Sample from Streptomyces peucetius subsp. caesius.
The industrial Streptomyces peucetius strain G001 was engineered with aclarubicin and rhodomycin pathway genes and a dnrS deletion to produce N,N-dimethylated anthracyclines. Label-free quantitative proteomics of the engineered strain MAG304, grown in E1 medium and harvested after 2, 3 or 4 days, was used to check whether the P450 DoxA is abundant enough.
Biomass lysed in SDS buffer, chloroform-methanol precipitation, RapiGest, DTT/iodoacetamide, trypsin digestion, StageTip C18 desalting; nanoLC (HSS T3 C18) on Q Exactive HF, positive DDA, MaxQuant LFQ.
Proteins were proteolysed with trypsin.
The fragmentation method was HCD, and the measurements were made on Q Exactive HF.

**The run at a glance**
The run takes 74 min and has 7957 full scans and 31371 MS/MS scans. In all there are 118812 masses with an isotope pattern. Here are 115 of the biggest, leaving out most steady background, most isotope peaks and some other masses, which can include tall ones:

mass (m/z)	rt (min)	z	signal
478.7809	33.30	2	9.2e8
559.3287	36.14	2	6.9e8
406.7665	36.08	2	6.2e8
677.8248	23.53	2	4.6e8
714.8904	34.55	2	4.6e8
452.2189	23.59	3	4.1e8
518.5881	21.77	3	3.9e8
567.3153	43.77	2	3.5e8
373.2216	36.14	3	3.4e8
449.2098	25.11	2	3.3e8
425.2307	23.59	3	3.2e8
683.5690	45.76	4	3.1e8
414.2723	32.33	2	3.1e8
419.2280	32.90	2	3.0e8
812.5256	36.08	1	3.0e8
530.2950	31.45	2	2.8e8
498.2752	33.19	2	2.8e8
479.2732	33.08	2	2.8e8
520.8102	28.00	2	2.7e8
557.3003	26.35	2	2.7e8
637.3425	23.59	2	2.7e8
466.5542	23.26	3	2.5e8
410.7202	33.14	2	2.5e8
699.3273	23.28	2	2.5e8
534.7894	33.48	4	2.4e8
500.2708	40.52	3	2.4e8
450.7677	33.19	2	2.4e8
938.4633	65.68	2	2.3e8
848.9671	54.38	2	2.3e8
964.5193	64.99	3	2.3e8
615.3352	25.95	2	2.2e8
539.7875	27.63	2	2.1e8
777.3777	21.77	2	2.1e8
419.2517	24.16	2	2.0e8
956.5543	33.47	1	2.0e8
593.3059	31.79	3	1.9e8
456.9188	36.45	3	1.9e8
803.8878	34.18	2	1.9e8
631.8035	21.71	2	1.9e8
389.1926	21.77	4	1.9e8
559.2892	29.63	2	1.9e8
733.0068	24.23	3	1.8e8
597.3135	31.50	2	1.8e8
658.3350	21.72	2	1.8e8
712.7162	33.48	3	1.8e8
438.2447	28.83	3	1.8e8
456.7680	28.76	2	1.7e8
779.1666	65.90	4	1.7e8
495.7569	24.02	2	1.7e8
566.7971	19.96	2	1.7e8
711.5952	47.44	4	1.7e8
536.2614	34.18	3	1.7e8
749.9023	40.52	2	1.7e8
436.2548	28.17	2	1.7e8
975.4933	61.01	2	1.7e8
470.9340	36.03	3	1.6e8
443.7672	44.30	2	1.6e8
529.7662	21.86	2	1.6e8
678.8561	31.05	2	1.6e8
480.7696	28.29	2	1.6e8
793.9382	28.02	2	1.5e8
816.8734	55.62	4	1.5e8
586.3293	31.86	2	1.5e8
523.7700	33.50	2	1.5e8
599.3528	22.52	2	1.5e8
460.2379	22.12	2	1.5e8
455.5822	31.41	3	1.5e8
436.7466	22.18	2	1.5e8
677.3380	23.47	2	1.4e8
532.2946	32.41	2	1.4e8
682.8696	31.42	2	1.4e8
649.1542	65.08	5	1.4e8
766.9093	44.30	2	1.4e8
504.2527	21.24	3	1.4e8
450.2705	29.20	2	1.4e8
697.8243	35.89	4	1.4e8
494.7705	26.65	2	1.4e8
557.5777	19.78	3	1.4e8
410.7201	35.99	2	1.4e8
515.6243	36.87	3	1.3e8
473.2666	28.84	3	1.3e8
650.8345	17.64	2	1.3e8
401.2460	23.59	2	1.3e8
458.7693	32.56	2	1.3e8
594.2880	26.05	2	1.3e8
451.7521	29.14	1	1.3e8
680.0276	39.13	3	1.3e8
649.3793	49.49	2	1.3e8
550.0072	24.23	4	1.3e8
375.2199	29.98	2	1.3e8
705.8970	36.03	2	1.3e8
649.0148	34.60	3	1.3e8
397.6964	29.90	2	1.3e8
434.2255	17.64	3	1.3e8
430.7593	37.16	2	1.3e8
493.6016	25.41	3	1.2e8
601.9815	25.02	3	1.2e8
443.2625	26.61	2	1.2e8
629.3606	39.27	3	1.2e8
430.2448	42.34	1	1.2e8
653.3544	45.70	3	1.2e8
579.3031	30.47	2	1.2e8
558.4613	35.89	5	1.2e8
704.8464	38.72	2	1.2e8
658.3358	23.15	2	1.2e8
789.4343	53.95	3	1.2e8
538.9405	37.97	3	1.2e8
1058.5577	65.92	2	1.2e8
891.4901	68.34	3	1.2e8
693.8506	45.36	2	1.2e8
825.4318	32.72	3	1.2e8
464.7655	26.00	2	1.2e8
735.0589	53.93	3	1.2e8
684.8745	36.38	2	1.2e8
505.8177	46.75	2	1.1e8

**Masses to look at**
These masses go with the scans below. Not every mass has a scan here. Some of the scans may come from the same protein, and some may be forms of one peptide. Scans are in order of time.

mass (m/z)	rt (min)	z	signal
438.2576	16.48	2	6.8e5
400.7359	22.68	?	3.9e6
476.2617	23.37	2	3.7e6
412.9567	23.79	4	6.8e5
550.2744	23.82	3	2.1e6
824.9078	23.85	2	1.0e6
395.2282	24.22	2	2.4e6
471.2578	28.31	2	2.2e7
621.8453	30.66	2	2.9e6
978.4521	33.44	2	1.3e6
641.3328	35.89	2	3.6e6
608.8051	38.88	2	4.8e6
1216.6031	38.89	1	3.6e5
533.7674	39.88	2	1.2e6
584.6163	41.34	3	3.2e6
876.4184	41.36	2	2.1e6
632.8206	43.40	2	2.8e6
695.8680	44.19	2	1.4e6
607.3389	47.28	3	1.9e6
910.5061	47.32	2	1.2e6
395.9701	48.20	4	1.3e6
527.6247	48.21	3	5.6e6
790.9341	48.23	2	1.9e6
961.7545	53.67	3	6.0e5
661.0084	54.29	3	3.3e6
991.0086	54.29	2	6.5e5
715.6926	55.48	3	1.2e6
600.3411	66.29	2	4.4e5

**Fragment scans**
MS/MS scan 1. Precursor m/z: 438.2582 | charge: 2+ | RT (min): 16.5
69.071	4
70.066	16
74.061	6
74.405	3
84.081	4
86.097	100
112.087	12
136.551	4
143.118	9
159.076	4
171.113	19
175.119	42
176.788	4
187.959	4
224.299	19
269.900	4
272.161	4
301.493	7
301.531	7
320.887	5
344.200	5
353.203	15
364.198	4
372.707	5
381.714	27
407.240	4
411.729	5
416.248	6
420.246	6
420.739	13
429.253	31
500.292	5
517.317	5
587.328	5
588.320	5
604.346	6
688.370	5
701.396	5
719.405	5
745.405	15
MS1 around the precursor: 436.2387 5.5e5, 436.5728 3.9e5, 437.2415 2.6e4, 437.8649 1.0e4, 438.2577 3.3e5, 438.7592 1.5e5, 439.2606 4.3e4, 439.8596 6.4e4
Rank 1: IGTSSVRR (85%)
From: Porphobilinogen deaminase (hemC, A0ABY6I6J3)
Marked peaks:
69.071	4 none
70.066	16 none
74.061	6 imm(T)
74.405	3 none
84.081	4 none
86.097	100 imm(L/I)
112.087	12 imm(R-NH3)
136.551	4 none
143.118	9 a2
159.076	4 int GT
171.113	19 b2
175.119	42 y1
176.788	4 none
187.959	4 none
224.299	19 none
269.900	4 none
272.161	4 b3
301.493	7 none
301.531	7 none
320.887	5 none
344.200	5 y6-H2O^2
353.203	15 y6^2
364.198	4 none
372.707	5 y7-H2O^2
381.714	27 y7^2
407.240	4 none
411.729	5 none
416.248	6 none
420.246	6 none
420.739	13 none
429.253	31 precursor-H2O^2
500.292	5 y4-NH3
517.317	5 y4
587.328	5 y5-NH3
588.320	5 none
604.346	6 y5
688.370	5 y6-NH3
701.396	5 b7
719.405	5 none
745.405	15 none

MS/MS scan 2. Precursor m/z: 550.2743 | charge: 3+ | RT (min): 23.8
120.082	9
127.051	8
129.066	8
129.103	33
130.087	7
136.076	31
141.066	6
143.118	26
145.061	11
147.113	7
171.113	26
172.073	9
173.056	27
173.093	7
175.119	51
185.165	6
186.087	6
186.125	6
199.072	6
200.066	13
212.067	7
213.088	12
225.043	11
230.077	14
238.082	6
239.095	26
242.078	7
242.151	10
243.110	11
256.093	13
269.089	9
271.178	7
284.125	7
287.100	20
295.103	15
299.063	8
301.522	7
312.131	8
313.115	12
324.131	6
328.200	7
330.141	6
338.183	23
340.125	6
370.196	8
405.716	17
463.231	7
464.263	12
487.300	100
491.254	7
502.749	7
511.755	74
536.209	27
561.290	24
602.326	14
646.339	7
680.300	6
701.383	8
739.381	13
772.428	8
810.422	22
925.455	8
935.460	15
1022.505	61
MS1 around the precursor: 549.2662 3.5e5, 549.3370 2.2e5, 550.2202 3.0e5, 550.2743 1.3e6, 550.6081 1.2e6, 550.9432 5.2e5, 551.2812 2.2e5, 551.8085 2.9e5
Rank 1: DGGGAGIVPDAHDPSKR (99%)
Marked peaks:
120.082	9 none
127.051	8 none
129.066	8 int GA
129.103	33 none
130.087	7 none
136.076	31 none
141.066	6 none
143.118	26 int GI-CO
145.061	11 a2
147.113	7 none
171.113	26 int GI
172.073	9 int GGG
173.056	27 b2
173.093	7 none
175.119	51 y1
185.165	6 none
186.087	6 int GGA
186.125	6 none
199.072	6 none
200.066	13 none
212.067	7 b3-H2O
213.088	12 int PD
225.043	11 none
230.077	14 b3
238.082	6 none
239.095	26 none
242.078	7 none
242.151	10 int AGI
243.110	11 int GGGA
256.093	13 none
269.089	9 b4-H2O
271.178	7 none
284.125	7 int PDA
287.100	20 b4
295.103	15 none
299.063	8 none
301.522	7 none
312.131	8 none
313.115	12 none
324.131	6 int DAH
328.200	7 none
330.141	6 none
338.183	23 none
340.125	6 b5-H2O
370.196	8 y6^2
405.716	17 y7^2
463.231	7 y8^2
464.263	12 none
487.300	100 y4
491.254	7 none
502.749	7 y9-H2O^2
511.755	74 y9^2
536.209	27 int PDAHD
561.290	24 y10^2
602.326	14 y5
646.339	7 y12^2
680.300	6 none
701.383	8 none
739.381	13 y6
772.428	8 none
810.422	22 y7
925.455	8 y8
935.460	15 none
1022.505	61 y9

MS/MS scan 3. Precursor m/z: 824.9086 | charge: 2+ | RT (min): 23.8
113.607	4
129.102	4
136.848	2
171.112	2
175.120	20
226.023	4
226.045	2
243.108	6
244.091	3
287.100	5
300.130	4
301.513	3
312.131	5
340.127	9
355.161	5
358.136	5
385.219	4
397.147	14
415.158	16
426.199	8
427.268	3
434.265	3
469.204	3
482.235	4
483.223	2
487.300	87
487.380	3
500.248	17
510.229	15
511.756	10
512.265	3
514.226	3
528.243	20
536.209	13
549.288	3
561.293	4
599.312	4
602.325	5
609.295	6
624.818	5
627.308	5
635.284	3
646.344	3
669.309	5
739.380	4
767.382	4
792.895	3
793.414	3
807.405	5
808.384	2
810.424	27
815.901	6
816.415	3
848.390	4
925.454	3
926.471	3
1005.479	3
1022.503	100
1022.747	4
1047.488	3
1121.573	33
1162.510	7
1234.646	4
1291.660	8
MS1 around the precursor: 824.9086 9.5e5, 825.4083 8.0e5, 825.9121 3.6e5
Same neutral mass as scan 2, in a different charge state and at about the same time. The peaks in common include scan 2's y5, y6, y7, y8, y9, y9^2, y10^2 and y12^2.
Rank 1: DGGGAGIVPDAHDPSKR (99%)
Marked peaks:
113.607	4 none
129.102	4 none
136.848	2 none
171.112	2 int GI
175.120	20 y1
226.023	4 none
226.045	2 none
243.108	6 int GGGA
244.091	3 none
287.100	5 b4
300.130	4 none
301.513	3 none
312.131	5 none
340.127	9 b5-H2O
355.161	5 none
358.136	5 b5
385.219	4 none
397.147	14 b6-H2O
415.158	16 b6
426.199	8 none
427.268	3 none
434.265	3 none
469.204	3 none
482.235	4 none
483.223	2 none
487.300	87 y4
487.380	3 none
500.248	17 a7
510.229	15 b7-H2O
511.756	10 y9^2
512.265	3 none
514.226	3 none
528.243	20 b7
536.209	13 int PDAHD
549.288	3 none
561.293	4 y10^2
599.312	4 a8
602.325	5 y5
609.295	6 b8-H2O
624.818	5 none
627.308	5 b8
635.284	3 none
646.344	3 y12^2
669.309	5 none
739.380	4 y6
767.382	4 y16^2
792.895	3 none
793.414	3 none
807.405	5 none
808.384	2 none
810.424	27 y7
815.901	6 precursor-H2O^2
816.415	3 none
848.390	4 none
925.454	3 y8
926.471	3 none
1005.479	3 y9-NH3
1022.503	100 y9
1022.747	4 none
1047.488	3 b12
1121.573	33 y10
1162.510	7 b13
1234.646	4 y11
1291.660	8 y12

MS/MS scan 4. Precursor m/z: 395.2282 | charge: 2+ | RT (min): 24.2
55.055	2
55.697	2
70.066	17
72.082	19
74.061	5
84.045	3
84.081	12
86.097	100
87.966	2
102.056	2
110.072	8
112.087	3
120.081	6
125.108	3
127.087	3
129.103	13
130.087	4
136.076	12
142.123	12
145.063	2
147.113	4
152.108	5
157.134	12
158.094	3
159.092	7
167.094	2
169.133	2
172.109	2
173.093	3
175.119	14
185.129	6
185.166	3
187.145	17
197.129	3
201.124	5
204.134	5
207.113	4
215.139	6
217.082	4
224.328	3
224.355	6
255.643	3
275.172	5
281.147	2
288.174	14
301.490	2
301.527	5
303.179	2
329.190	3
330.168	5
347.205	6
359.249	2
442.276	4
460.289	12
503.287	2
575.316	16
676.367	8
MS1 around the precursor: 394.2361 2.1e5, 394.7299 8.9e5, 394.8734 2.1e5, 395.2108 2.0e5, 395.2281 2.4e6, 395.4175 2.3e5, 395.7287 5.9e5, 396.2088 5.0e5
Rank 1: LTDLTAR (98%)
From: Amidase (OGH68_12845, A0ABY6I5K7)
Marked peaks:
55.055	2 none
55.697	2 none
70.066	17 none
72.082	19 none
74.061	5 imm(T)
84.045	3 none
84.081	12 none
86.097	100 imm(L/I)
87.966	2 none
102.056	2 none
110.072	8 none
112.087	3 imm(R-NH3)
120.081	6 none
125.108	3 none
127.087	3 none
129.103	13 none
130.087	4 none
136.076	12 none
142.123	12 none
145.063	2 none
147.113	4 none
152.108	5 none
157.134	12 none
158.094	3 y1-NH3
159.092	7 none
167.094	2 none
169.133	2 none
172.109	2 none
173.093	3 int TA
175.119	14 y1
185.129	6 none
185.166	3 none
187.145	17 a2
197.129	3 b2-H2O
201.124	5 none
204.134	5 none
207.113	4 none
215.139	6 b2
217.082	4 int TD
224.328	3 none
224.355	6 none
255.643	3 none
275.172	5 none
281.147	2 none
288.174	14 none
301.490	2 none
301.527	5 none
303.179	2 none
329.190	3 y3-H2O
330.168	5 b3
347.205	6 y3
359.249	2 none
442.276	4 y4-H2O
460.289	12 y4
503.287	2 none
575.316	16 y5
676.367	8 y6

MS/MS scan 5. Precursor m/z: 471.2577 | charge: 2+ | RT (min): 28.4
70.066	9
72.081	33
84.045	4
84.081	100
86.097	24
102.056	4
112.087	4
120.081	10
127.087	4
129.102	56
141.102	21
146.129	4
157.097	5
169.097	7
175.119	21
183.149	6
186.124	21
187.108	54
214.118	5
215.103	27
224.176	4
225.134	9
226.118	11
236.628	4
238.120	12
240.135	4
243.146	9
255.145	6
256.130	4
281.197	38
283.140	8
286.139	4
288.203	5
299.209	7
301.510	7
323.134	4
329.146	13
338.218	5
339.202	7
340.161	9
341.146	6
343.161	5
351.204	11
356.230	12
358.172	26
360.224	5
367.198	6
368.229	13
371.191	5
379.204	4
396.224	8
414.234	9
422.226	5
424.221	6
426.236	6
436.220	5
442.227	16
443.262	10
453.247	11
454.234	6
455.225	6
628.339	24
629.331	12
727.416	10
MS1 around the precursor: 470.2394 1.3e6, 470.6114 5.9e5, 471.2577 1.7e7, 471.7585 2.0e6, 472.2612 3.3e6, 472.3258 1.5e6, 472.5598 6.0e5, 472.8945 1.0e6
Rank 1: DVVGVPAER (98%)
Marked peaks:
70.066	9 imm(P)
72.081	33 imm(V)
84.045	4 imm(E-H2O)
84.081	100 none
86.097	24 none
102.056	4 imm(E)
112.087	4 imm(R-NH3)
120.081	10 none
127.087	4 none
129.102	56 none
141.102	21 none
146.129	4 none
157.097	5 none
169.097	7 none
175.119	21 y1
183.149	6 none
186.124	21 none
187.108	54 a2
214.118	5 none
215.103	27 b2
224.176	4 none
225.134	9 none
226.118	11 none
236.628	4 y4^2
238.120	12 none
240.135	4 none
243.146	9 none
255.145	6 none
256.130	4 none
281.197	38 none
283.140	8 none
286.139	4 none
288.203	5 none
299.209	7 none
301.510	7 none
323.134	4 none
329.146	13 none
338.218	5 none
339.202	7 none
340.161	9 none
341.146	6 none
343.161	5 none
351.204	11 none
356.230	12 none
358.172	26 y3-NH3
360.224	5 none
367.198	6 none
368.229	13 none
371.191	5 b4
379.204	4 none
396.224	8 none
414.234	9 none
422.226	5 none
424.221	6 none
426.236	6 none
436.220	5 none
442.227	16 none
443.262	10 none
453.247	11 none
454.234	6 y4-H2O
455.225	6 y4-NH3
628.339	24 y6
629.331	12 none
727.416	10 y7

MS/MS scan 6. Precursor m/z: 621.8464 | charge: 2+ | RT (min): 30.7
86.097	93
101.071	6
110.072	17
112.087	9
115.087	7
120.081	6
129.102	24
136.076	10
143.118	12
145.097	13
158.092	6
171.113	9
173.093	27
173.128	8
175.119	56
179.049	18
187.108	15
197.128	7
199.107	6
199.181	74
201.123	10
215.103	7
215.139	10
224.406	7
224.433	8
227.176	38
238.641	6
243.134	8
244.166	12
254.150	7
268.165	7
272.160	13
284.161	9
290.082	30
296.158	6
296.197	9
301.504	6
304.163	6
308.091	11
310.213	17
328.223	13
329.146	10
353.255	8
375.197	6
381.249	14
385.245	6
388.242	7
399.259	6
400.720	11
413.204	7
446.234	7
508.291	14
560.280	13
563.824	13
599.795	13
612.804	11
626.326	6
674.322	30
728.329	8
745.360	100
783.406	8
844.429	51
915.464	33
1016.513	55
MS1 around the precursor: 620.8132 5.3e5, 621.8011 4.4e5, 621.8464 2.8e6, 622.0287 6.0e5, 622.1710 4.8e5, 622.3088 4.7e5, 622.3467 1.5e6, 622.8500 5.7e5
Rank 1: LLTAVANNAAER (99%)
Marked peaks:
86.097	93 imm(L/I)
101.071	6 none
110.072	17 none
112.087	9 imm(R-NH3)
115.087	7 none
120.081	6 none
129.102	24 none
136.076	10 none
143.118	12 int AV-CO
145.097	13 int TA-CO
158.092	6 y1-NH3
171.113	9 int AV
173.093	27 int TA
173.128	8 none
175.119	56 y1
179.049	18 none
187.108	15 none
197.128	7 int LT-H2O
199.107	6 none
199.181	74 a2
201.123	10 none
215.103	7 none
215.139	10 int LT
224.406	7 none
224.433	8 none
227.176	38 b2
238.641	6 none
243.134	8 none
244.166	12 none
254.150	7 int TAV-H2O
268.165	7 none
272.160	13 int TAV
284.161	9 none
290.082	30 none
296.158	6 none
296.197	9 none
301.504	6 none
304.163	6 y2
308.091	11 none
310.213	17 b3-H2O
328.223	13 b3
329.146	10 none
353.255	8 none
375.197	6 y3
381.249	14 b4-H2O
385.245	6 int LTAV
388.242	7 none
399.259	6 b4
400.720	11 none
413.204	7 none
446.234	7 y4
508.291	14 none
560.280	13 y5
563.824	13 none
599.795	13 none
612.804	11 none
626.326	6 none
674.322	30 y6
728.329	8 y7-NH3
745.360	100 y7
783.406	8 none
844.429	51 y8
915.464	33 y9
1016.513	55 y10

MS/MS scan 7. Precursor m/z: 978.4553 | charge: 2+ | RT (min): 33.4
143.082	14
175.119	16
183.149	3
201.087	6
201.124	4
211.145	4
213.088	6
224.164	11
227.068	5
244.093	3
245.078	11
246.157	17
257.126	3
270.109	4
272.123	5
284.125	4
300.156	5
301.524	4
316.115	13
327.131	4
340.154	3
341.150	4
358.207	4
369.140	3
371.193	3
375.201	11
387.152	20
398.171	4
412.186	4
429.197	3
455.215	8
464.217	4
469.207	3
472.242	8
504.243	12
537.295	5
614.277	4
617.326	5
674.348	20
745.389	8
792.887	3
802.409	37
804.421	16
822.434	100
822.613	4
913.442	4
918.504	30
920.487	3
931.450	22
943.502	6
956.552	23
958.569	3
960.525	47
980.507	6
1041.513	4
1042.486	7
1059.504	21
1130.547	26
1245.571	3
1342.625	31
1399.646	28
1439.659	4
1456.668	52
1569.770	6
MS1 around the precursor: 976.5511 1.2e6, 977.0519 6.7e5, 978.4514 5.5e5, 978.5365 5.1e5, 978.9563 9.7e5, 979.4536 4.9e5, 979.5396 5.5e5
Rank 1: AAEDLGGPDAQEGAGLEEAR (99%)
Marked peaks:
143.082	14 b2
175.119	16 y1
183.149	3 none
201.087	6 int AE
201.124	4 none
211.145	4 none
213.088	6 int PD
224.164	11 none
227.068	5 int ED-H2O
244.093	3 none
245.078	11 int ED
246.157	17 y2
257.126	3 none
270.109	4 int GPD
272.123	5 b3
284.125	4 int PDA
300.156	5 int GLE
301.524	4 none
316.115	13 int AED
327.131	4 int GGPD
340.154	3 none
341.150	4 none
358.207	4 none
369.140	3 b4-H2O
371.193	3 int AGLE
375.201	11 y3
387.152	20 b4
398.171	4 none
412.186	4 int PDAQ
429.197	3 int AEDL
455.215	8 none
464.217	4 none
469.207	3 none
472.242	8 none
504.243	12 y4
537.295	5 none
614.277	4 b7
617.326	5 y5
674.348	20 y6
745.389	8 y7
792.887	3 none
802.409	37 y8
804.421	16 none
822.434	100 none
822.613	4 none
913.442	4 y9-H2O
918.504	30 none
920.487	3 none
931.450	22 y9
943.502	6 none
956.552	23 none
958.569	3 none
960.525	47 none
980.507	6 none
1041.513	4 none
1042.486	7 y10-NH3
1059.504	21 y10
1130.547	26 y11
1245.571	3 y12
1342.625	31 y13
1399.646	28 y14
1439.659	4 none
1456.668	52 y15
1569.770	6 none

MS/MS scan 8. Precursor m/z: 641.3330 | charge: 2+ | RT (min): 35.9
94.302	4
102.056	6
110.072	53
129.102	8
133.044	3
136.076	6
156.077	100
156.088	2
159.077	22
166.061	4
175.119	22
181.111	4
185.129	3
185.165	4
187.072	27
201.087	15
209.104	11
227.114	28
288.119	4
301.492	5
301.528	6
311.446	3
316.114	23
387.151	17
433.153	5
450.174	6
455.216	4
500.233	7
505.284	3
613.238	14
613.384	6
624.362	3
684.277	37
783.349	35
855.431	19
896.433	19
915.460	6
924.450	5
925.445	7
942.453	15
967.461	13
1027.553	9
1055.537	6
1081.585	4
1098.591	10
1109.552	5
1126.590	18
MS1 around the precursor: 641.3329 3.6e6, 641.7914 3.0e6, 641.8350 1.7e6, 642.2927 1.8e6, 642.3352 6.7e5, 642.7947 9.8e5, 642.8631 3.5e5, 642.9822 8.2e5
Rank 1: QGARDVIDSIAH (90%)
From: Porphobilinogen deaminase (hemC, A0ABY6I6J3)
Marked peaks:
94.302	4 none
102.056	6 none
110.072	53 imm(H)
129.102	8 none
133.044	3 none
136.076	6 none
156.077	100 y1
156.088	2 none
159.077	22 none
166.061	4 none
175.119	22 none
181.111	4 none
185.129	3 int IA
185.165	4 none
187.072	27 none
201.087	15 none
209.104	11 y2-H2O
227.114	28 y2
288.119	4 none
301.492	5 none
301.528	6 none
311.446	3 none
316.114	23 none
387.151	17 none
433.153	5 none
450.174	6 none
455.216	4 none
500.233	7 none
505.284	3 none
613.238	14 none
613.384	6 none
624.362	3 none
684.277	37 none
783.349	35 none
855.431	19 b8
896.433	19 none
915.460	6 none
924.450	5 b9-H2O
925.445	7 b9-NH3
942.453	15 b9
967.461	13 none
1027.553	9 a10
1055.537	6 b10
1081.585	4 none
1098.591	10 a11
1109.552	5 b11-NH3
1126.590	18 b11
Likely co-fragmented peptide: DAEALVAYC[Carbamidomethyl]DR (2+, m/z 641.79): 175.119 is y1 | 187.072 is b2 | 316.114 is b3 | 387.151 is b4 | 450.174 is y3 | 500.233 is b5 | 613.238 is y4 | 684.277 is y5 | 783.349 is y6 | 896.433 is y7 | 967.461 is y8

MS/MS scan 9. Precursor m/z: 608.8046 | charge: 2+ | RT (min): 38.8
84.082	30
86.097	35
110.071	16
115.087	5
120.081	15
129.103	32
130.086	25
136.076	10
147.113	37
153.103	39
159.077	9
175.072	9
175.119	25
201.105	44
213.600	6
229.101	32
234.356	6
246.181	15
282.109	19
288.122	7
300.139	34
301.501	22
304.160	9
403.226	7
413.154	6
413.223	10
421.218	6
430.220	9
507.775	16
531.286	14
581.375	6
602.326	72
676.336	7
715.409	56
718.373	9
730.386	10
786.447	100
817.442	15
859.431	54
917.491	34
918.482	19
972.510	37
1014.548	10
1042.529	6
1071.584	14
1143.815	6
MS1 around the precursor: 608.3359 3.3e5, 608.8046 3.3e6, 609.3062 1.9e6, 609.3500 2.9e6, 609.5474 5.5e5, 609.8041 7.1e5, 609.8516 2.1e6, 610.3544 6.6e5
Rank 1: DSPMALAQVER (99%)
From: Porphobilinogen deaminase (hemC, A0ABY6I6J3)
Marked peaks:
84.082	30 none
86.097	35 imm(L/I)
110.071	16 none
115.087	5 none
120.081	15 none
129.103	32 none
130.086	25 none
136.076	10 none
147.113	37 none
153.103	39 none
159.077	9 none
175.072	9 a2
175.119	25 y1
201.105	44 int PM-CO
213.600	6 none
229.101	32 int PM
234.356	6 none
246.181	15 none
282.109	19 b3-H2O
288.122	7 none
300.139	34 int PMA
301.501	22 none
304.160	9 y2
403.226	7 y3
413.154	6 b4-H2O
413.223	10 int PMAL
421.218	6 none
430.220	9 none
507.775	16 y9^2
531.286	14 y4
581.375	6 none
602.326	72 y5
676.336	7 none
715.409	56 y6
718.373	9 none
730.386	10 none
786.447	100 y7
817.442	15 none
859.431	54 none
917.491	34 y8
918.482	19 none
972.510	37 none
1014.548	10 y9
1042.529	6 none
1071.584	14 none
1143.815	6 none

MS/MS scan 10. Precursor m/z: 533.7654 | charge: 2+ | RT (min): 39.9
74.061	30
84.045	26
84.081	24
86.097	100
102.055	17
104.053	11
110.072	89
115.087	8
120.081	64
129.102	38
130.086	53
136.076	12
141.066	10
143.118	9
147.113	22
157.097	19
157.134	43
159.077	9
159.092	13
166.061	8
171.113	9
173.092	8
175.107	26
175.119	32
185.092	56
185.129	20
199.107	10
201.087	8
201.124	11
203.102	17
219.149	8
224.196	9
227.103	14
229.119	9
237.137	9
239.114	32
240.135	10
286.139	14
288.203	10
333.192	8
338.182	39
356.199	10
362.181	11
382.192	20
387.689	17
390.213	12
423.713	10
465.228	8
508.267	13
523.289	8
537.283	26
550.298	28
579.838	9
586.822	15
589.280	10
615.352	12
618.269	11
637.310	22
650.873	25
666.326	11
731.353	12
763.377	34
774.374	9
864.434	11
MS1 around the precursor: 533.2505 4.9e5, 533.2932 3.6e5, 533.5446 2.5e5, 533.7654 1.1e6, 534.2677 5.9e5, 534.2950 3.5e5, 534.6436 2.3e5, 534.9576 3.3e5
Rank 1: TTTPEFGWK (99%)
From: Amidase (OGH68_12845, A0ABY6I5K7)
Marked peaks:
74.061	30 a1
84.045	26 imm(E-H2O)
84.081	24 imm(K-NH3)
86.097	100 none
102.055	17 imm(E)
104.053	11 none
110.072	89 none
115.087	8 none
120.081	64 imm(F)
129.102	38 y1-H2O
130.086	53 y1-NH3
136.076	12 none
141.066	10 none
143.118	9 none
147.113	22 y1
157.097	19 none
157.134	43 none
159.077	9 none
159.092	13 imm(W)
166.061	8 none
171.113	9 none
173.092	8 none
175.107	26 a2
175.119	32 none
185.092	56 b2-H2O
185.129	20 none
199.107	10 none
201.087	8 none
201.124	11 none
203.102	17 b2
219.149	8 none
224.196	9 none
227.103	14 none
229.119	9 none
237.137	9 none
239.114	32 none
240.135	10 none
286.139	14 b3-H2O
288.203	10 none
333.192	8 y2
338.182	39 none
356.199	10 none
362.181	11 none
382.192	20 y6^2
387.689	17 none
390.213	12 y3
423.713	10 y7-H2O^2
465.228	8 none
508.267	13 none
523.289	8 none
537.283	26 y4
550.298	28 none
579.838	9 none
586.822	15 none
589.280	10 none
615.352	12 none
618.269	11 none
637.310	22 none
650.873	25 none
666.326	11 y5
731.353	12 none
763.377	34 y6
774.374	9 none
864.434	11 none

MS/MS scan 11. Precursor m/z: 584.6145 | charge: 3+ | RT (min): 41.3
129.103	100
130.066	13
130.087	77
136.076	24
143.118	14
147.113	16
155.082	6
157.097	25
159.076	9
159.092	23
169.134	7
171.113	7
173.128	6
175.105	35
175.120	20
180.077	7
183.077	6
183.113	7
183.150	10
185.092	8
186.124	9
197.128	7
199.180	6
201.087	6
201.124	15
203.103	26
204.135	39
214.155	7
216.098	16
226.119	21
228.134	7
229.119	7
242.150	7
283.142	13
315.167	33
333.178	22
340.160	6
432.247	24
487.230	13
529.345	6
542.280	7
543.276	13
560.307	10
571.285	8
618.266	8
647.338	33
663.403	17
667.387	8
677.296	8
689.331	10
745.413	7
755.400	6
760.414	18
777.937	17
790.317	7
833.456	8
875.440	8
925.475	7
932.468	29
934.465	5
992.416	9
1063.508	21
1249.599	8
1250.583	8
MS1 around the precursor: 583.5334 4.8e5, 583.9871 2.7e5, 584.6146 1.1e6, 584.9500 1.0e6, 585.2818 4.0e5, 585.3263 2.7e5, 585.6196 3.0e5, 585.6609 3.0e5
Rank 1: TTGDKWMGDLSQVEGK (99%)
From: Porphobilinogen deaminase (hemC, A0ABY6I6J3)
Marked peaks:
129.103	100 y1-H2O
130.066	13 none
130.087	77 y1-NH3
136.076	24 none
143.118	14 none
147.113	16 y1
155.082	6 none
157.097	25 none
159.076	9 int TG
159.092	23 imm(W)
169.134	7 none
171.113	7 none
173.128	6 int LS-CO
175.105	35 a2
175.120	20 none
180.077	7 none
183.077	6 none
183.113	7 int LS-H2O
183.150	10 none
185.092	8 b2-H2O
186.124	9 y2-H2O
197.128	7 none
199.180	6 none
201.087	6 none
201.124	15 int LS
203.103	26 b2
204.135	39 y2
214.155	7 none
216.098	16 int SQ
226.119	21 none
228.134	7 int QV
229.119	7 int DL
242.150	7 none
283.142	13 none
315.167	33 y3-H2O
333.178	22 y3
340.160	6 none
432.247	24 y4
487.230	13 int GDKW
529.345	6 none
542.280	7 none
543.276	13 y5-NH3
560.307	10 y5
571.285	8 none
618.266	8 none
647.338	33 y6
663.403	17 none
667.387	8 none
677.296	8 none
689.331	10 b6
745.413	7 none
755.400	6 none
760.414	18 y7
777.937	17 none
790.317	7 none
833.456	8 none
875.440	8 y8
925.475	7 none
932.468	29 y9
934.465	5 none
992.416	9 b9
1063.508	21 y10
1249.599	8 y11
1250.583	8 none

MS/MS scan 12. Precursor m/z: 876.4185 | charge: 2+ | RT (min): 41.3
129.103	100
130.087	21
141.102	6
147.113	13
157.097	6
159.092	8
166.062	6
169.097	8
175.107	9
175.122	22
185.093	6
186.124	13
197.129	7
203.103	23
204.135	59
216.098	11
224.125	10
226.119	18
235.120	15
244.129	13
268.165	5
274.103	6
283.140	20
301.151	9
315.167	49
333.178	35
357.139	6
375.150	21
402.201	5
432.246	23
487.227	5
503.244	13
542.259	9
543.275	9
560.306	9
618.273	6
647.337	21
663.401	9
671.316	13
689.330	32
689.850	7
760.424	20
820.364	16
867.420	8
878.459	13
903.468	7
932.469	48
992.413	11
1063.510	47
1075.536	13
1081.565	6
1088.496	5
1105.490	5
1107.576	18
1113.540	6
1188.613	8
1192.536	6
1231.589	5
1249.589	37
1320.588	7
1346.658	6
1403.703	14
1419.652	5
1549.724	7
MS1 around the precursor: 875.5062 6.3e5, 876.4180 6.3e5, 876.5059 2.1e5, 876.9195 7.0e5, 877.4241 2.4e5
The same neutral mass as scan 11, at another charge and at about the same time. Recurring here: scan 11's y3, y4, y5, y6, y7, y9, y10 and y11.
Rank 1: TTGDKWMGDLSQVEGK (99%)
From: Porphobilinogen deaminase (hemC, A0ABY6I6J3)
Marked peaks:
129.103	100 y1-H2O
130.087	21 y1-NH3
141.102	6 none
147.113	13 y1
157.097	6 none
159.092	8 imm(W)
166.062	6 none
169.097	8 none
175.107	9 a2
175.122	22 none
185.093	6 b2-H2O
186.124	13 y2-H2O
197.129	7 none
203.103	23 b2
204.135	59 y2
216.098	11 int SQ
224.125	10 none
226.119	18 none
235.120	15 none
244.129	13 int DK
268.165	5 none
274.103	6 int TGD
283.140	20 none
301.151	9 int GDK
315.167	49 y3-H2O
333.178	35 y3
357.139	6 b4-H2O
375.150	21 b4
402.201	5 int TGDK
432.246	23 y4
487.227	5 int GDKW
503.244	13 b5
542.259	9 none
543.275	9 y5-NH3
560.306	9 y5
618.273	6 none
647.337	21 y6
663.401	9 none
671.316	13 b6-H2O
689.330	32 b6
689.850	7 none
760.424	20 y7
820.364	16 b7
867.420	8 precursor-H2O^2
878.459	13 none
903.468	7 none
932.469	48 y9
992.413	11 b9
1063.510	47 y10
1075.536	13 none
1081.565	6 none
1088.496	5 none
1105.490	5 b10
1107.576	18 none
1113.540	6 none
1188.613	8 none
1192.536	6 b11
1231.589	5 y11-H2O
1249.589	37 y11
1320.588	7 b12
1346.658	6 none
1403.703	14 none
1419.652	5 b13
1549.724	7 y14

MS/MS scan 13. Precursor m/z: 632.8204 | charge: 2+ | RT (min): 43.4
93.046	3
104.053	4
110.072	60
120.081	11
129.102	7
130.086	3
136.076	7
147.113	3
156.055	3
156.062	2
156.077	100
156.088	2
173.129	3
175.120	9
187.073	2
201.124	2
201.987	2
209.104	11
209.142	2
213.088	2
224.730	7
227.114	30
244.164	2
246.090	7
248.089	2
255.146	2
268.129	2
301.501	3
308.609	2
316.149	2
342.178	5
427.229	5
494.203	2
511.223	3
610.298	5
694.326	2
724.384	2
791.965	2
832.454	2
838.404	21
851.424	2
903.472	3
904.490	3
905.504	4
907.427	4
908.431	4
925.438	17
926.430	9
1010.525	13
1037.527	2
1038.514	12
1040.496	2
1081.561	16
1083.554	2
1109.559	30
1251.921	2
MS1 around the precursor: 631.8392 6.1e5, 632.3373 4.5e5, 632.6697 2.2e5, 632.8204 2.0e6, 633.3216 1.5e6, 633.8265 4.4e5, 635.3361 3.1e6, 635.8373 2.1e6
Relative to scan 8, the neutral mass is about 17.03 Da lighter. The peaks in common include that scan's y1 and y2. Shifted by that mass: scan 8's b8 to 838.404, b9 to 925.438, b10 to 1038.514, b11 to 1109.559.
Rank 1: [Gln->pyro-Glu]-QGARDVIDSIAH (99%)
From: Porphobilinogen deaminase (hemC, A0ABY6I6J3)
Marked peaks:
93.046	3 none
104.053	4 none
110.072	60 imm(H)
120.081	11 none
129.102	7 none
130.086	3 none
136.076	7 none
147.113	3 none
156.055	3 none
156.062	2 none
156.077	100 y1
156.088	2 none
173.129	3 int SI-CO
175.120	9 none
187.073	2 none
201.124	2 int SI
201.987	2 none
209.104	11 y2-H2O
209.142	2 none
213.088	2 none
224.730	7 none
227.114	30 y2
244.164	2 none
246.090	7 none
248.089	2 none
255.146	2 none
268.129	2 none
301.501	3 none
308.609	2 none
316.149	2 int IDS
342.178	5 none
427.229	5 y4
494.203	2 b5-NH3
511.223	3 b5
610.298	5 b6
694.326	2 none
724.384	2 none
791.965	2 none
832.454	2 none
838.404	21 b8
851.424	2 y8-H2O
903.472	3 none
904.490	3 none
905.504	4 none
907.427	4 b9-H2O
908.431	4 b9-H2O iso1
925.438	17 b9
926.430	9 none
1010.525	13 a10
1037.527	2 none
1038.514	12 b10
1040.496	2 none
1081.561	16 a11
1083.554	2 none
1109.559	30 b11
1251.921	2 none

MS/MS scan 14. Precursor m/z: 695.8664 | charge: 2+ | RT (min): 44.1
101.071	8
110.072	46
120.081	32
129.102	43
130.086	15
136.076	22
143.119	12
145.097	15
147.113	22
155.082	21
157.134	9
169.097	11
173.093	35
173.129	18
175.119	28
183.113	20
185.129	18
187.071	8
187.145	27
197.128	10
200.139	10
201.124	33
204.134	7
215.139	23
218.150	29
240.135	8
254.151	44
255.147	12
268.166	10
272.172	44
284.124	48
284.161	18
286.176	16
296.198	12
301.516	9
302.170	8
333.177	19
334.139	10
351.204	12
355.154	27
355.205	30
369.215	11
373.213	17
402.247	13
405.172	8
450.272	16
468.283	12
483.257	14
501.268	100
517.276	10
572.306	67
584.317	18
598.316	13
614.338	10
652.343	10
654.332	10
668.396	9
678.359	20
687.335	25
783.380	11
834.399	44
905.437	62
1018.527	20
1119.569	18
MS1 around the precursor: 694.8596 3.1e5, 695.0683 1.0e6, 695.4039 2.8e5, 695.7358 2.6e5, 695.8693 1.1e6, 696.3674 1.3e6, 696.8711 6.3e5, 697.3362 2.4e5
Rank 1: ATVTLAFDAPADAK (99%)
Marked peaks:
101.071	8 none
110.072	46 none
120.081	32 imm(F)
129.102	43 y1-H2O
130.086	15 y1-NH3
136.076	22 none
143.119	12 none
145.097	15 a2
147.113	22 y1
155.082	21 b2-H2O
157.134	9 int LA-CO
169.097	11 int AP
173.093	35 b2
173.129	18 none
175.119	28 none
183.113	20 none
185.129	18 int LA
187.071	8 int DA
187.145	27 int TL-CO
197.128	10 int TL-H2O
200.139	10 y2-H2O
201.124	33 y2-NH3
204.134	7 none
215.139	23 int TL
218.150	29 y2
240.135	8 int APA
254.151	44 b3-H2O
255.147	12 none
268.166	10 int TLA-H2O
272.172	44 none
284.124	48 int DAP
284.161	18 int TVT-H2O
286.176	16 int TLA
296.198	12 none
301.516	9 none
302.170	8 int TVT
333.177	19 y3
334.139	10 int AFD
351.204	12 none
355.154	27 none
355.205	30 none
369.215	11 none
373.213	17 b4
402.247	13 none
405.172	8 none
450.272	16 none
468.283	12 b5-H2O
483.257	14 y5-H2O
501.268	100 y5
517.276	10 none
572.306	67 y6
584.317	18 none
598.316	13 none
614.338	10 none
652.343	10 none
654.332	10 none
668.396	9 none
678.359	20 none
687.335	25 y7
783.380	11 none
834.399	44 y8
905.437	62 y9
1018.527	20 y10
1119.569	18 y11

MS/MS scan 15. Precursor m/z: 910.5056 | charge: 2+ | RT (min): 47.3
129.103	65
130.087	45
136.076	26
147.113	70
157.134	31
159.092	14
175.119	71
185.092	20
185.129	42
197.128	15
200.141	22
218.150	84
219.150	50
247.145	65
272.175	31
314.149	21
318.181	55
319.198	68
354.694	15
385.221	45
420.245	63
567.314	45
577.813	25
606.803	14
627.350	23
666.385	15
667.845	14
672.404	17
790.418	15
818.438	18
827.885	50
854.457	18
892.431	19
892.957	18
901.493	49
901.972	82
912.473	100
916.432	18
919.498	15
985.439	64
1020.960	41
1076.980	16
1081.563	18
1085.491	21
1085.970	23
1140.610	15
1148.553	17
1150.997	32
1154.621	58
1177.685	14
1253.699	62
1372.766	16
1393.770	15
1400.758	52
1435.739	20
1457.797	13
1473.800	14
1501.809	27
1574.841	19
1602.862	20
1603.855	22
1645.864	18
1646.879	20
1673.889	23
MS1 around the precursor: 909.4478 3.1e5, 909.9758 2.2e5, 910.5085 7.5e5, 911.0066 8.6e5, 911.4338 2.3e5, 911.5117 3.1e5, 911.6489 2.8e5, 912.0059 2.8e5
Rank 1: LAGGQSELRLEVFTTAK (99%)
Marked peaks:
129.103	65 y1-H2O
130.087	45 y1-NH3
136.076	26 none
147.113	70 y1
157.134	31 a2
159.092	14 none
175.119	71 none
185.092	20 none
185.129	42 b2
197.128	15 none
200.141	22 y2-H2O
218.150	84 y2
219.150	50 int VF-CO
247.145	65 int VF
272.175	31 none
314.149	21 int AGGQ
318.181	55 none
319.198	68 y3
354.694	15 none
385.221	45 none
420.245	63 y4
567.314	45 y5
577.813	25 b11^2
606.803	14 none
627.350	23 b12^2
666.385	15 y6
667.845	14 none
672.404	17 none
790.418	15 none
818.438	18 y15^2
827.885	50 none
854.457	18 none
892.431	19 none
892.957	18 none
901.493	49 precursor-H2O^2
901.972	82 none
912.473	100 none
916.432	18 none
919.498	15 none
985.439	64 none
1020.960	41 none
1076.980	16 none
1081.563	18 none
1085.491	21 none
1085.970	23 none
1140.610	15 none
1148.553	17 none
1150.997	32 none
1154.621	58 b11
1177.685	14 y10
1253.699	62 b12
1372.766	16 a13
1393.770	15 y12
1400.758	52 b13
1435.739	20 none
1457.797	13 none
1473.800	14 a14
1501.809	27 b14
1574.841	19 none
1602.862	20 b15
1603.855	22 b15 iso1
1645.864	18 none
1646.879	20 none
1673.889	23 b16

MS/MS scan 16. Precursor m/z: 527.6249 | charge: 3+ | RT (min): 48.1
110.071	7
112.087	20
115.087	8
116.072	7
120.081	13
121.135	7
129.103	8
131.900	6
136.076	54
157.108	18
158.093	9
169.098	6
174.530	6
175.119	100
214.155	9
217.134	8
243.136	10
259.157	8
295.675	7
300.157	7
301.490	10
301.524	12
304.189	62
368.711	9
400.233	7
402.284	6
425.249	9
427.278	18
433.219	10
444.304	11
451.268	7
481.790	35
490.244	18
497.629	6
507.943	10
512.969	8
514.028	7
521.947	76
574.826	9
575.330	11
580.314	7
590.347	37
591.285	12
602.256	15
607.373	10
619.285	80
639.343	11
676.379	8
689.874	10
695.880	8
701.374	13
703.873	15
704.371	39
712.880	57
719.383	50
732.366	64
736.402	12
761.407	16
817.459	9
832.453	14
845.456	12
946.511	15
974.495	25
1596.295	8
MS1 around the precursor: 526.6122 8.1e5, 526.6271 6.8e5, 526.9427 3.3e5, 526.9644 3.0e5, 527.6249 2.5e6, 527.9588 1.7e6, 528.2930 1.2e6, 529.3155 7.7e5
Rank 1: RFEGELLEYLRR (99%)
Marked peaks:
110.071	7 none
112.087	20 imm(R-NH3)
115.087	8 none
116.072	7 none
120.081	13 imm(F)
121.135	7 none
129.103	8 none
131.900	6 none
136.076	54 imm(Y)
157.108	18 y1-H2O
158.093	9 y1-NH3
169.098	6 none
174.530	6 none
175.119	100 y1
214.155	9 none
217.134	8 none
243.136	10 int EL
259.157	8 none
295.675	7 y4-NH3^2
300.157	7 int GEL
301.490	10 none
301.524	12 none
304.189	62 y4^2
368.711	9 y5^2
400.233	7 none
402.284	6 none
425.249	9 y6^2
427.278	18 y3-NH3
433.219	10 b3
444.304	11 y3
451.268	7 none
481.790	35 y7^2
490.244	18 b4
497.629	6 none
507.943	10 none
512.969	8 none
514.028	7 none
521.947	76 precursor-NH3^3
574.826	9 y9^2
575.330	11 y9^2 iso1
580.314	7 none
590.347	37 y4-NH3
591.285	12 a5
602.256	15 b5-NH3
607.373	10 y4
619.285	80 b5
639.343	11 y10^2
676.379	8 none
689.874	10 none
695.880	8 none
701.374	13 none
703.873	15 b11^2
704.371	39 y11-NH3^2
712.880	57 y11^2
719.383	50 y5-NH3
732.366	64 b6
736.402	12 y5
761.407	16 none
817.459	9 a7
832.453	14 y6-NH3
845.456	12 b7
946.511	15 none
974.495	25 b8
1596.295	8 none

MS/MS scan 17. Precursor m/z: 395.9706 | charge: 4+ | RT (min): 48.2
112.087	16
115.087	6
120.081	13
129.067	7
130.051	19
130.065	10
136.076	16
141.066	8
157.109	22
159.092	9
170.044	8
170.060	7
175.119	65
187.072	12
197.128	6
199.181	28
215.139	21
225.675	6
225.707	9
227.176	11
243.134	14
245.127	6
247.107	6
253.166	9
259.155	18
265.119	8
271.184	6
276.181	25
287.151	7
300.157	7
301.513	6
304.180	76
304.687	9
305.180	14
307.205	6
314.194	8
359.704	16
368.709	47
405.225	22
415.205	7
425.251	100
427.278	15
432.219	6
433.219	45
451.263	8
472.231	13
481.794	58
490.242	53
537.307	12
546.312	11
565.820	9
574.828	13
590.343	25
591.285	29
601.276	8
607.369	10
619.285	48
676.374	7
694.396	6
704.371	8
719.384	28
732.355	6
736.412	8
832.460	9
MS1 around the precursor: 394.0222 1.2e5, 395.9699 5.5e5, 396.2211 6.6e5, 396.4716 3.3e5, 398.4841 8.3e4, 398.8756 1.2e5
Same neutral mass as scan 16, in a different charge state and at about the same time. The peaks in common include scan 16's b5, y1, y4, y5, y5^2, y6^2, y7^2 and y9^2.
Rank 1: RFEGELLEYLRR (99%)
Marked peaks:
112.087	16 imm(R-NH3)
115.087	6 none
120.081	13 imm(F)
129.067	7 none
130.051	19 none
130.065	10 none
136.076	16 imm(Y)
141.066	8 none
157.109	22 y1-H2O
159.092	9 none
170.044	8 none
170.060	7 none
175.119	65 y1
187.072	12 int EG
197.128	6 none
199.181	28 int LL-CO
215.139	21 int EL-CO
225.675	6 none
225.707	9 none
227.176	11 int LL
243.134	14 int EL
245.127	6 none
247.107	6 none
253.166	9 none
259.155	18 none
265.119	8 none
271.184	6 none
276.181	25 a2
287.151	7 b2-NH3
300.157	7 int GEL
301.513	6 none
304.180	76 b2
304.687	9 none
305.180	14 none
307.205	6 none
314.194	8 y2-NH3
359.704	16 y5-H2O^2
368.709	47 y5^2
405.225	22 a3
415.205	7 b3-H2O
425.251	100 y6^2
427.278	15 y3-NH3
432.219	6 none
433.219	45 b3
451.263	8 none
472.231	13 b4-H2O
481.794	58 y7^2
490.242	53 b4
537.307	12 y8-H2O^2
546.312	11 y8^2
565.820	9 y9-H2O^2
574.828	13 y9^2
590.343	25 y4-NH3
591.285	29 a5
601.276	8 b5-H2O
607.369	10 y4
619.285	48 b5
676.374	7 none
694.396	6 none
704.371	8 y11-NH3^2
719.384	28 y5-NH3
732.355	6 none
736.412	8 y5
832.460	9 none

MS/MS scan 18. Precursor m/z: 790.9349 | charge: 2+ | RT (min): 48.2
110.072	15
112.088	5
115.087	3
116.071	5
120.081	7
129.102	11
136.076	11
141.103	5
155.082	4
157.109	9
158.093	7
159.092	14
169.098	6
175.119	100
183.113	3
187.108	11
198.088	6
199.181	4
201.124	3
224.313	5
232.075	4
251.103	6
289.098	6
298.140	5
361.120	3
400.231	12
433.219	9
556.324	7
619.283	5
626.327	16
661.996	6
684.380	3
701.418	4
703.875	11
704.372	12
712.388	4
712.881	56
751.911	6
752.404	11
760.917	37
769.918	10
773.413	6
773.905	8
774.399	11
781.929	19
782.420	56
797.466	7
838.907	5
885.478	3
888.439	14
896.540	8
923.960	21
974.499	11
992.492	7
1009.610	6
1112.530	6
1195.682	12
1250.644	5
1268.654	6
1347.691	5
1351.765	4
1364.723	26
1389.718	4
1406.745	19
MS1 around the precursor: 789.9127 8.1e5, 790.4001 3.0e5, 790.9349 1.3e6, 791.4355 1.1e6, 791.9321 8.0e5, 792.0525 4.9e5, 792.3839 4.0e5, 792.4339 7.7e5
The same neutral mass as scan 17, at another charge and at about the same time. The peaks in common include scan 17's b3, b5 and y1.
Rank 1: RFEGELLEYLRR (99%)
Marked peaks:
110.072	15 none
112.088	5 imm(R-NH3)
115.087	3 none
116.071	5 none
120.081	7 imm(F)
129.102	11 none
136.076	11 imm(Y)
141.103	5 none
155.082	4 none
157.109	9 y1-H2O
158.093	7 y1-NH3
159.092	14 none
169.098	6 none
175.119	100 y1
183.113	3 none
187.108	11 none
198.088	6 none
199.181	4 none
201.124	3 none
224.313	5 none
232.075	4 none
251.103	6 none
289.098	6 none
298.140	5 none
361.120	3 none
400.231	12 none
433.219	9 b3
556.324	7 none
619.283	5 b5
626.327	16 none
661.996	6 none
684.380	3 none
701.418	4 none
703.875	11 b11^2
704.372	12 y11-NH3^2
712.388	4 none
712.881	56 y11^2
751.911	6 none
752.404	11 none
760.917	37 none
769.918	10 none
773.413	6 none
773.905	8 none
774.399	11 none
781.929	19 precursor-H2O^2
782.420	56 precursor-NH3^2
797.466	7 none
838.907	5 none
885.478	3 none
888.439	14 none
896.540	8 none
923.960	21 none
974.499	11 b8
992.492	7 none
1009.610	6 none
1112.530	6 none
1195.682	12 none
1250.644	5 b10
1268.654	6 none
1347.691	5 none
1351.765	4 none
1364.723	26 none
1389.718	4 b11-NH3
1406.745	19 b11

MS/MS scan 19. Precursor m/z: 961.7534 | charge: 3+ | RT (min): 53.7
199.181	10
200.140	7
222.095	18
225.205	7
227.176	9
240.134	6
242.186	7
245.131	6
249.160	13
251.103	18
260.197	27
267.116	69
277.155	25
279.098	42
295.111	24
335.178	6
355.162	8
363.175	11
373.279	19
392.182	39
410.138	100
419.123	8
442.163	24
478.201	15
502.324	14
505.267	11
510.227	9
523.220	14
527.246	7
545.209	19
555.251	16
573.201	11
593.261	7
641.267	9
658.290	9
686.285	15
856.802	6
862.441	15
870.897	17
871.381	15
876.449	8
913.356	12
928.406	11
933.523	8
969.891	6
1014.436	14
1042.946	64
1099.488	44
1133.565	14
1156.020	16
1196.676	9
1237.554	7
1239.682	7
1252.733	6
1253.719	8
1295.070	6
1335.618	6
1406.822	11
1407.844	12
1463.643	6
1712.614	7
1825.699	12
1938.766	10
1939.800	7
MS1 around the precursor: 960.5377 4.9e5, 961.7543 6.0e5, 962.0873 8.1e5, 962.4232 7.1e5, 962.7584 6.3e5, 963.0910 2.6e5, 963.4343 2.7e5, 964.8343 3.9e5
Rank 1: MYDYLLGGDDNYQSDRDAC[Carbamidomethyl]EELLK (99%)
Marked peaks:
199.181	10 int LL-CO
200.140	7 none
222.095	18 none
225.205	7 none
227.176	9 int LL
240.134	6 none
242.186	7 y2-H2O
245.131	6 none
249.160	13 int YL-CO
251.103	18 int YD-CO
260.197	27 y2
267.116	69 a2
277.155	25 int YL
279.098	42 int YD
295.111	24 b2
335.178	6 none
355.162	8 none
363.175	11 none
373.279	19 y3
392.182	39 int DYL
410.138	100 b3
419.123	8 int C[Carbamidomethyl]EE
442.163	24 int YDY
478.201	15 none
502.324	14 y4
505.267	11 int DYLL
510.227	9 none
523.220	14 none
527.246	7 none
545.209	19 a4
555.251	16 none
573.201	11 b4
593.261	7 none
641.267	9 none
658.290	9 a5
686.285	15 b5
856.802	6 none
862.441	15 y7
870.897	17 y14^2
871.381	15 none
876.449	8 none
913.356	12 none
928.406	11 y15^2
933.523	8 none
969.891	6 none
1014.436	14 y17^2
1042.946	64 y18^2
1099.488	44 y19^2
1133.565	14 y9
1156.020	16 y20^2
1196.676	9 none
1237.554	7 y21^2
1239.682	7 none
1252.733	6 none
1253.719	8 none
1295.070	6 y22^2
1335.618	6 y11
1406.822	11 none
1407.844	12 none
1463.643	6 none
1712.614	7 none
1825.699	12 none
1938.766	10 none
1939.800	7 none

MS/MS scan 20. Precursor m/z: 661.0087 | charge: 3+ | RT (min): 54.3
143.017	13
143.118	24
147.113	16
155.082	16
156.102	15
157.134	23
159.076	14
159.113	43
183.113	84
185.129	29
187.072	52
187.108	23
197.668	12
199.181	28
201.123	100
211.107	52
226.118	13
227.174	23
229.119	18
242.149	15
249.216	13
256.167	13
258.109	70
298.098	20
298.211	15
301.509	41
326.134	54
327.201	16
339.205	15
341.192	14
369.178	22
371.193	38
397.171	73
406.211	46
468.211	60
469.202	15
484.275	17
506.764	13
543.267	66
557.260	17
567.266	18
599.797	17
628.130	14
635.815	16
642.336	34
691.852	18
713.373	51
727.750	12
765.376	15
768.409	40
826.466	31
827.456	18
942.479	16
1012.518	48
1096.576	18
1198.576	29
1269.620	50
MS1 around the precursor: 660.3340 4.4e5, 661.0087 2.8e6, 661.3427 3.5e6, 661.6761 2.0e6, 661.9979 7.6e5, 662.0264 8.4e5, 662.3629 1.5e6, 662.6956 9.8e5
Rank 1: EVDAALLAGEADLAVHC[Carbamidomethyl]VK (99%)
From: Porphobilinogen deaminase (hemC, A0ABY6I6J3)
Marked peaks:
143.017	13 none
143.118	24 none
147.113	16 y1
155.082	16 none
156.102	15 none
157.134	23 int AL-CO
159.076	14 int DA-CO
159.113	43 none
183.113	84 none
185.129	29 int AL
187.072	52 int DA
187.108	23 none
197.668	12 none
199.181	28 int LL-CO
201.123	100 a2
211.107	52 b2-H2O
226.118	13 none
227.174	23 int LL
229.119	18 b2
242.149	15 int LAG
249.216	13 none
256.167	13 int AAL
258.109	70 int DAA
298.098	20 int HC[Carbamidomethyl]
298.211	15 int ALL
301.509	41 none
326.134	54 b3-H2O
327.201	16 none
339.205	15 none
341.192	14 none
369.178	22 none
371.193	38 int DAAL
397.171	73 b4-H2O
406.211	46 y3
468.211	60 b5-H2O
469.202	15 none
484.275	17 none
506.764	13 y9^2
543.267	66 y4
557.260	17 none
567.266	18 none
599.797	17 y11^2
628.130	14 none
635.815	16 none
642.336	34 y5
691.852	18 y13^2
713.373	51 y6
727.750	12 none
765.376	15 none
768.409	40 none
826.466	31 y7
827.456	18 none
942.479	16 none
1012.518	48 y9
1096.576	18 none
1198.576	29 y11
1269.620	50 y12

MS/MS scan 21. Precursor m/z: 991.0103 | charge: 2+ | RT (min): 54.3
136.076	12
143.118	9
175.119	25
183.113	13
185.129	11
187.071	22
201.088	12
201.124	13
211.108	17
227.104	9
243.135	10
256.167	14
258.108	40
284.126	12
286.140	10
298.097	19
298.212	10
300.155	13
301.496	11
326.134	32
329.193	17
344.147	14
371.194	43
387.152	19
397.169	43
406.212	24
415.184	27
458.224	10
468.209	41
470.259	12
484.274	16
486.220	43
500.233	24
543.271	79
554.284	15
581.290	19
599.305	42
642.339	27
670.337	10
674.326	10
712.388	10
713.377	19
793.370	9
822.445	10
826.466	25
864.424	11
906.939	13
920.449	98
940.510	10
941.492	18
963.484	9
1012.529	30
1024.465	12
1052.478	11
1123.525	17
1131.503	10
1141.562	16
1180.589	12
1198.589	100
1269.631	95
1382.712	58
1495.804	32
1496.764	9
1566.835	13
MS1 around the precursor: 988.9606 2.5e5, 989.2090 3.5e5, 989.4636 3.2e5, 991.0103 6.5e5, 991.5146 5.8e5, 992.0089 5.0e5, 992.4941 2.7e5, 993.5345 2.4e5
The same neutral mass as scan 20, at another charge and at about the same time. Shared peaks include that scan's y3, y4, y5, y6, y7, y9, y11 and y12.
Rank 1: EVDAALLAGEADLAVHC[Carbamidomethyl]VK (99%)
From: Porphobilinogen deaminase (hemC, A0ABY6I6J3)
Marked peaks:
136.076	12 none
143.118	9 none
175.119	25 none
183.113	13 none
185.129	11 int AL
187.071	22 int DA
201.088	12 int EA
201.124	13 a2
211.108	17 b2-H2O
227.104	9 none
243.135	10 none
256.167	14 int AAL
258.108	40 int DAA
284.126	12 none
286.140	10 int VDA
298.097	19 int HC[Carbamidomethyl]
298.212	10 int ALL
300.155	13 int ADL
301.496	11 none
326.134	32 b3-H2O
329.193	17 none
344.147	14 b3
371.194	43 int DAAL
387.152	19 none
397.169	43 b4-H2O
406.212	24 y3
415.184	27 b4
458.224	10 a5
468.209	41 b5-H2O
470.259	12 none
484.274	16 none
486.220	43 b5
500.233	24 none
543.271	79 y4
554.284	15 none
581.290	19 b6-H2O
599.305	42 b6
642.339	27 y5
670.337	10 none
674.326	10 none
712.388	10 b7
713.377	19 y6
793.370	9 none
822.445	10 b9-H2O
826.466	25 y7
864.424	11 none
906.939	13 none
920.449	98 none
940.510	10 none
941.492	18 y8
963.484	9 none
1012.529	30 y9
1024.465	12 none
1052.478	11 none
1123.525	17 none
1131.503	10 none
1141.562	16 y10
1180.589	12 y11-H2O
1198.589	100 y11
1269.631	95 y12
1382.712	58 y13
1495.804	32 y14
1496.764	9 none
1566.835	13 y15

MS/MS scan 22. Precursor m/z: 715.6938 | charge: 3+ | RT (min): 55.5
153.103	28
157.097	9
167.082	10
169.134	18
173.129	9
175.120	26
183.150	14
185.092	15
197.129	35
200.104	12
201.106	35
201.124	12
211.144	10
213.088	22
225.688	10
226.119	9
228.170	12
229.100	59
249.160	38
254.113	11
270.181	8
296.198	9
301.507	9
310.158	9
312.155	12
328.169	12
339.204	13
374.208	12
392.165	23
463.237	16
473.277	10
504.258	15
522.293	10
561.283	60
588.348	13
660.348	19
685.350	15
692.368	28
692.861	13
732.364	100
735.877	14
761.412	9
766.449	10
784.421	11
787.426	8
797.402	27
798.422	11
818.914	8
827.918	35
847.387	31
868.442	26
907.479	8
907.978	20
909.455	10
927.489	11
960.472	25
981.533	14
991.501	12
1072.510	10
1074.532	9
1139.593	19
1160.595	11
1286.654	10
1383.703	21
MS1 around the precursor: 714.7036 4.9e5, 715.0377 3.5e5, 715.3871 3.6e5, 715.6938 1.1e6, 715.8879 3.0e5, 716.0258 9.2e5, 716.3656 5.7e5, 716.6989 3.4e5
Rank 1: VPMYPSSPFGTLAHVGPMTR (99%)
From: Amidase (OGH68_12845, A0ABY6I5K7)
Marked peaks:
153.103	28 none
157.097	9 none
167.082	10 none
169.134	18 a2
173.129	9 none
175.120	26 y1
183.150	14 none
185.092	15 none
197.129	35 b2
200.104	12 none
201.106	35 none
201.124	12 none
211.144	10 none
213.088	22 none
225.688	10 none
226.119	9 none
228.170	12 none
229.100	59 none
249.160	38 none
254.113	11 none
270.181	8 none
296.198	9 none
301.507	9 none
310.158	9 b3-H2O
312.155	12 none
328.169	12 b3
339.204	13 none
374.208	12 none
392.165	23 int PMY
463.237	16 none
473.277	10 none
504.258	15 y4
522.293	10 none
561.283	60 y5
588.348	13 none
660.348	19 y6
685.350	15 none
692.368	28 y13^2
692.861	13 none
732.364	100 none
735.877	14 y14^2
761.412	9 none
766.449	10 none
784.421	11 none
787.426	8 none
797.402	27 y7
798.422	11 none
818.914	8 y16-H2O^2
827.918	35 y16^2
847.387	31 none
868.442	26 y8
907.479	8 none
907.978	20 none
909.455	10 y17^2
927.489	11 none
960.472	25 none
981.533	14 y9
991.501	12 none
1072.510	10 none
1074.532	9 none
1139.593	19 y11
1160.595	11 none
1286.654	10 y12
1383.703	21 y13

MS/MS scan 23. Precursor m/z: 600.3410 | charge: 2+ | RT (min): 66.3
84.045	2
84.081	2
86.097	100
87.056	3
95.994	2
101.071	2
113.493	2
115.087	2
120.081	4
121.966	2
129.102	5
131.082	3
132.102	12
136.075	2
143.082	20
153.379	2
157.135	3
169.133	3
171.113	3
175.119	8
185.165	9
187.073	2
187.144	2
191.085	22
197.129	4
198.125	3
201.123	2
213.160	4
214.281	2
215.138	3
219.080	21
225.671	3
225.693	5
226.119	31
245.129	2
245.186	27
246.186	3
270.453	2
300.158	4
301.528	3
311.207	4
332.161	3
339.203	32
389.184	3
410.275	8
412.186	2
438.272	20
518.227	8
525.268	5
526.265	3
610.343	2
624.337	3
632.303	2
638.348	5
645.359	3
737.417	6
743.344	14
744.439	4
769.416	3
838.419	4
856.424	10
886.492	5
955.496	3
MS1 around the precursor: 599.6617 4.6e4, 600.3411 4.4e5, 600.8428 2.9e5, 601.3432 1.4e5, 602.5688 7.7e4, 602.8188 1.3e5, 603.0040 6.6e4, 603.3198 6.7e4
Rank 1: SMLGEPQLVIL (99%)
Marked peaks:
84.045	2 imm(E-H2O)
84.081	2 none
86.097	100 imm(L/I)
87.056	3 none
95.994	2 none
101.071	2 imm(Q)
113.493	2 none
115.087	2 none
120.081	4 none
121.966	2 none
129.102	5 none
131.082	3 none
132.102	12 y1
136.075	2 none
143.082	20 none
153.379	2 none
157.135	3 none
169.133	3 none
171.113	3 int LG
175.119	8 none
185.165	9 int LV-CO
187.073	2 int GE
187.144	2 none
191.085	22 a2
197.129	4 none
198.125	3 int PQ-CO
201.123	2 none
213.160	4 int LV
214.281	2 none
215.138	3 none
219.080	21 b2
225.671	3 none
225.693	5 none
226.119	31 int PQ
245.129	2 none
245.186	27 y2
246.186	3 none
270.453	2 none
300.158	4 int LGE
301.528	3 none
311.207	4 none
332.161	3 b3
339.203	32 int PQL
389.184	3 b4
410.275	8 none
412.186	2 int GEPQ
438.272	20 int PQLV
518.227	8 b5
525.268	5 none
526.265	3 none
610.343	2 none
624.337	3 none
632.303	2 none
638.348	5 none
645.359	3 none
737.417	6 none
743.344	14 b7
744.439	4 none
769.416	3 none
838.419	4 b8-H2O
856.424	10 b8
886.492	5 none
955.496	3 b9

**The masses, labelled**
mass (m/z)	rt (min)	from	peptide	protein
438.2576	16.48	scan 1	IGTSSVRR	hemC
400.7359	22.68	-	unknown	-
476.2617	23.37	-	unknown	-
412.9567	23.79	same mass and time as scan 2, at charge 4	DGGGAGIVPDAHDPSKR	-
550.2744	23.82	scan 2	DGGGAGIVPDAHDPSKR	-
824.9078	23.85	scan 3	DGGGAGIVPDAHDPSKR	-
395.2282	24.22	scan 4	LTDLTAR	Amidase (A0ABY6I5K7)
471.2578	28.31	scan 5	DVVGVPAER	-
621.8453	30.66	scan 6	LLTAVANNAAER	-
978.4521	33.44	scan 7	AAEDLGGPDAQEGAGLEEAR	-
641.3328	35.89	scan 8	QGARDVIDSIAH	hemC
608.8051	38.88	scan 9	DSPMALAQVER	hemC
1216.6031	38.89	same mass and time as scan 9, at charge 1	DSPMALAQVER	hemC
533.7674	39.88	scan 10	TTTPEFGWK	Amidase (A0ABY6I5K7)
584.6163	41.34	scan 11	TTGDKWMGDLSQVEGK	hemC
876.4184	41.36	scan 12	TTGDKWMGDLSQVEGK	hemC
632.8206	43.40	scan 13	[Gln->pyro-Glu]-QGARDVIDSIAH	hemC
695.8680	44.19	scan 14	ATVTLAFDAPADAK	-
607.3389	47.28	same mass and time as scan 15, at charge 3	LAGGQSELRLEVFTTAK	-
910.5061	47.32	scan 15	LAGGQSELRLEVFTTAK	-
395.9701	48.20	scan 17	RFEGELLEYLRR	-
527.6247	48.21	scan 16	RFEGELLEYLRR	-
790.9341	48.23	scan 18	RFEGELLEYLRR	-
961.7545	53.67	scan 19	MYDYLLGGDDNYQSDRDAC[Carbamidomethyl]EELLK	-
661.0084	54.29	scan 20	EVDAALLAGEADLAVHC[Carbamidomethyl]VK	hemC
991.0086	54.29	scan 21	EVDAALLAGEADLAVHC[Carbamidomethyl]VK	hemC
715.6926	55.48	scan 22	VPMYPSSPFGTLAHVGPMTR	Amidase (A0ABY6I5K7)
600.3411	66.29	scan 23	SMLGEPQLVIL	-

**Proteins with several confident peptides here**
- Scans 1, 8, 9, 11, 12, 13, 20 and 21: 5 peptides of Porphobilinogen deaminase (hemC, A0ABY6I6J3). These scans cover residues 12-22, 43-58, 64-82, 126-133 and 299-310 of its 310 residues.
- Scans 4, 10 and 22: 3 peptides of Amidase (OGH68_12845, A0ABY6I5K7). These scans cover residues 5-11, 125-133 and 201-220 of its 461 residues.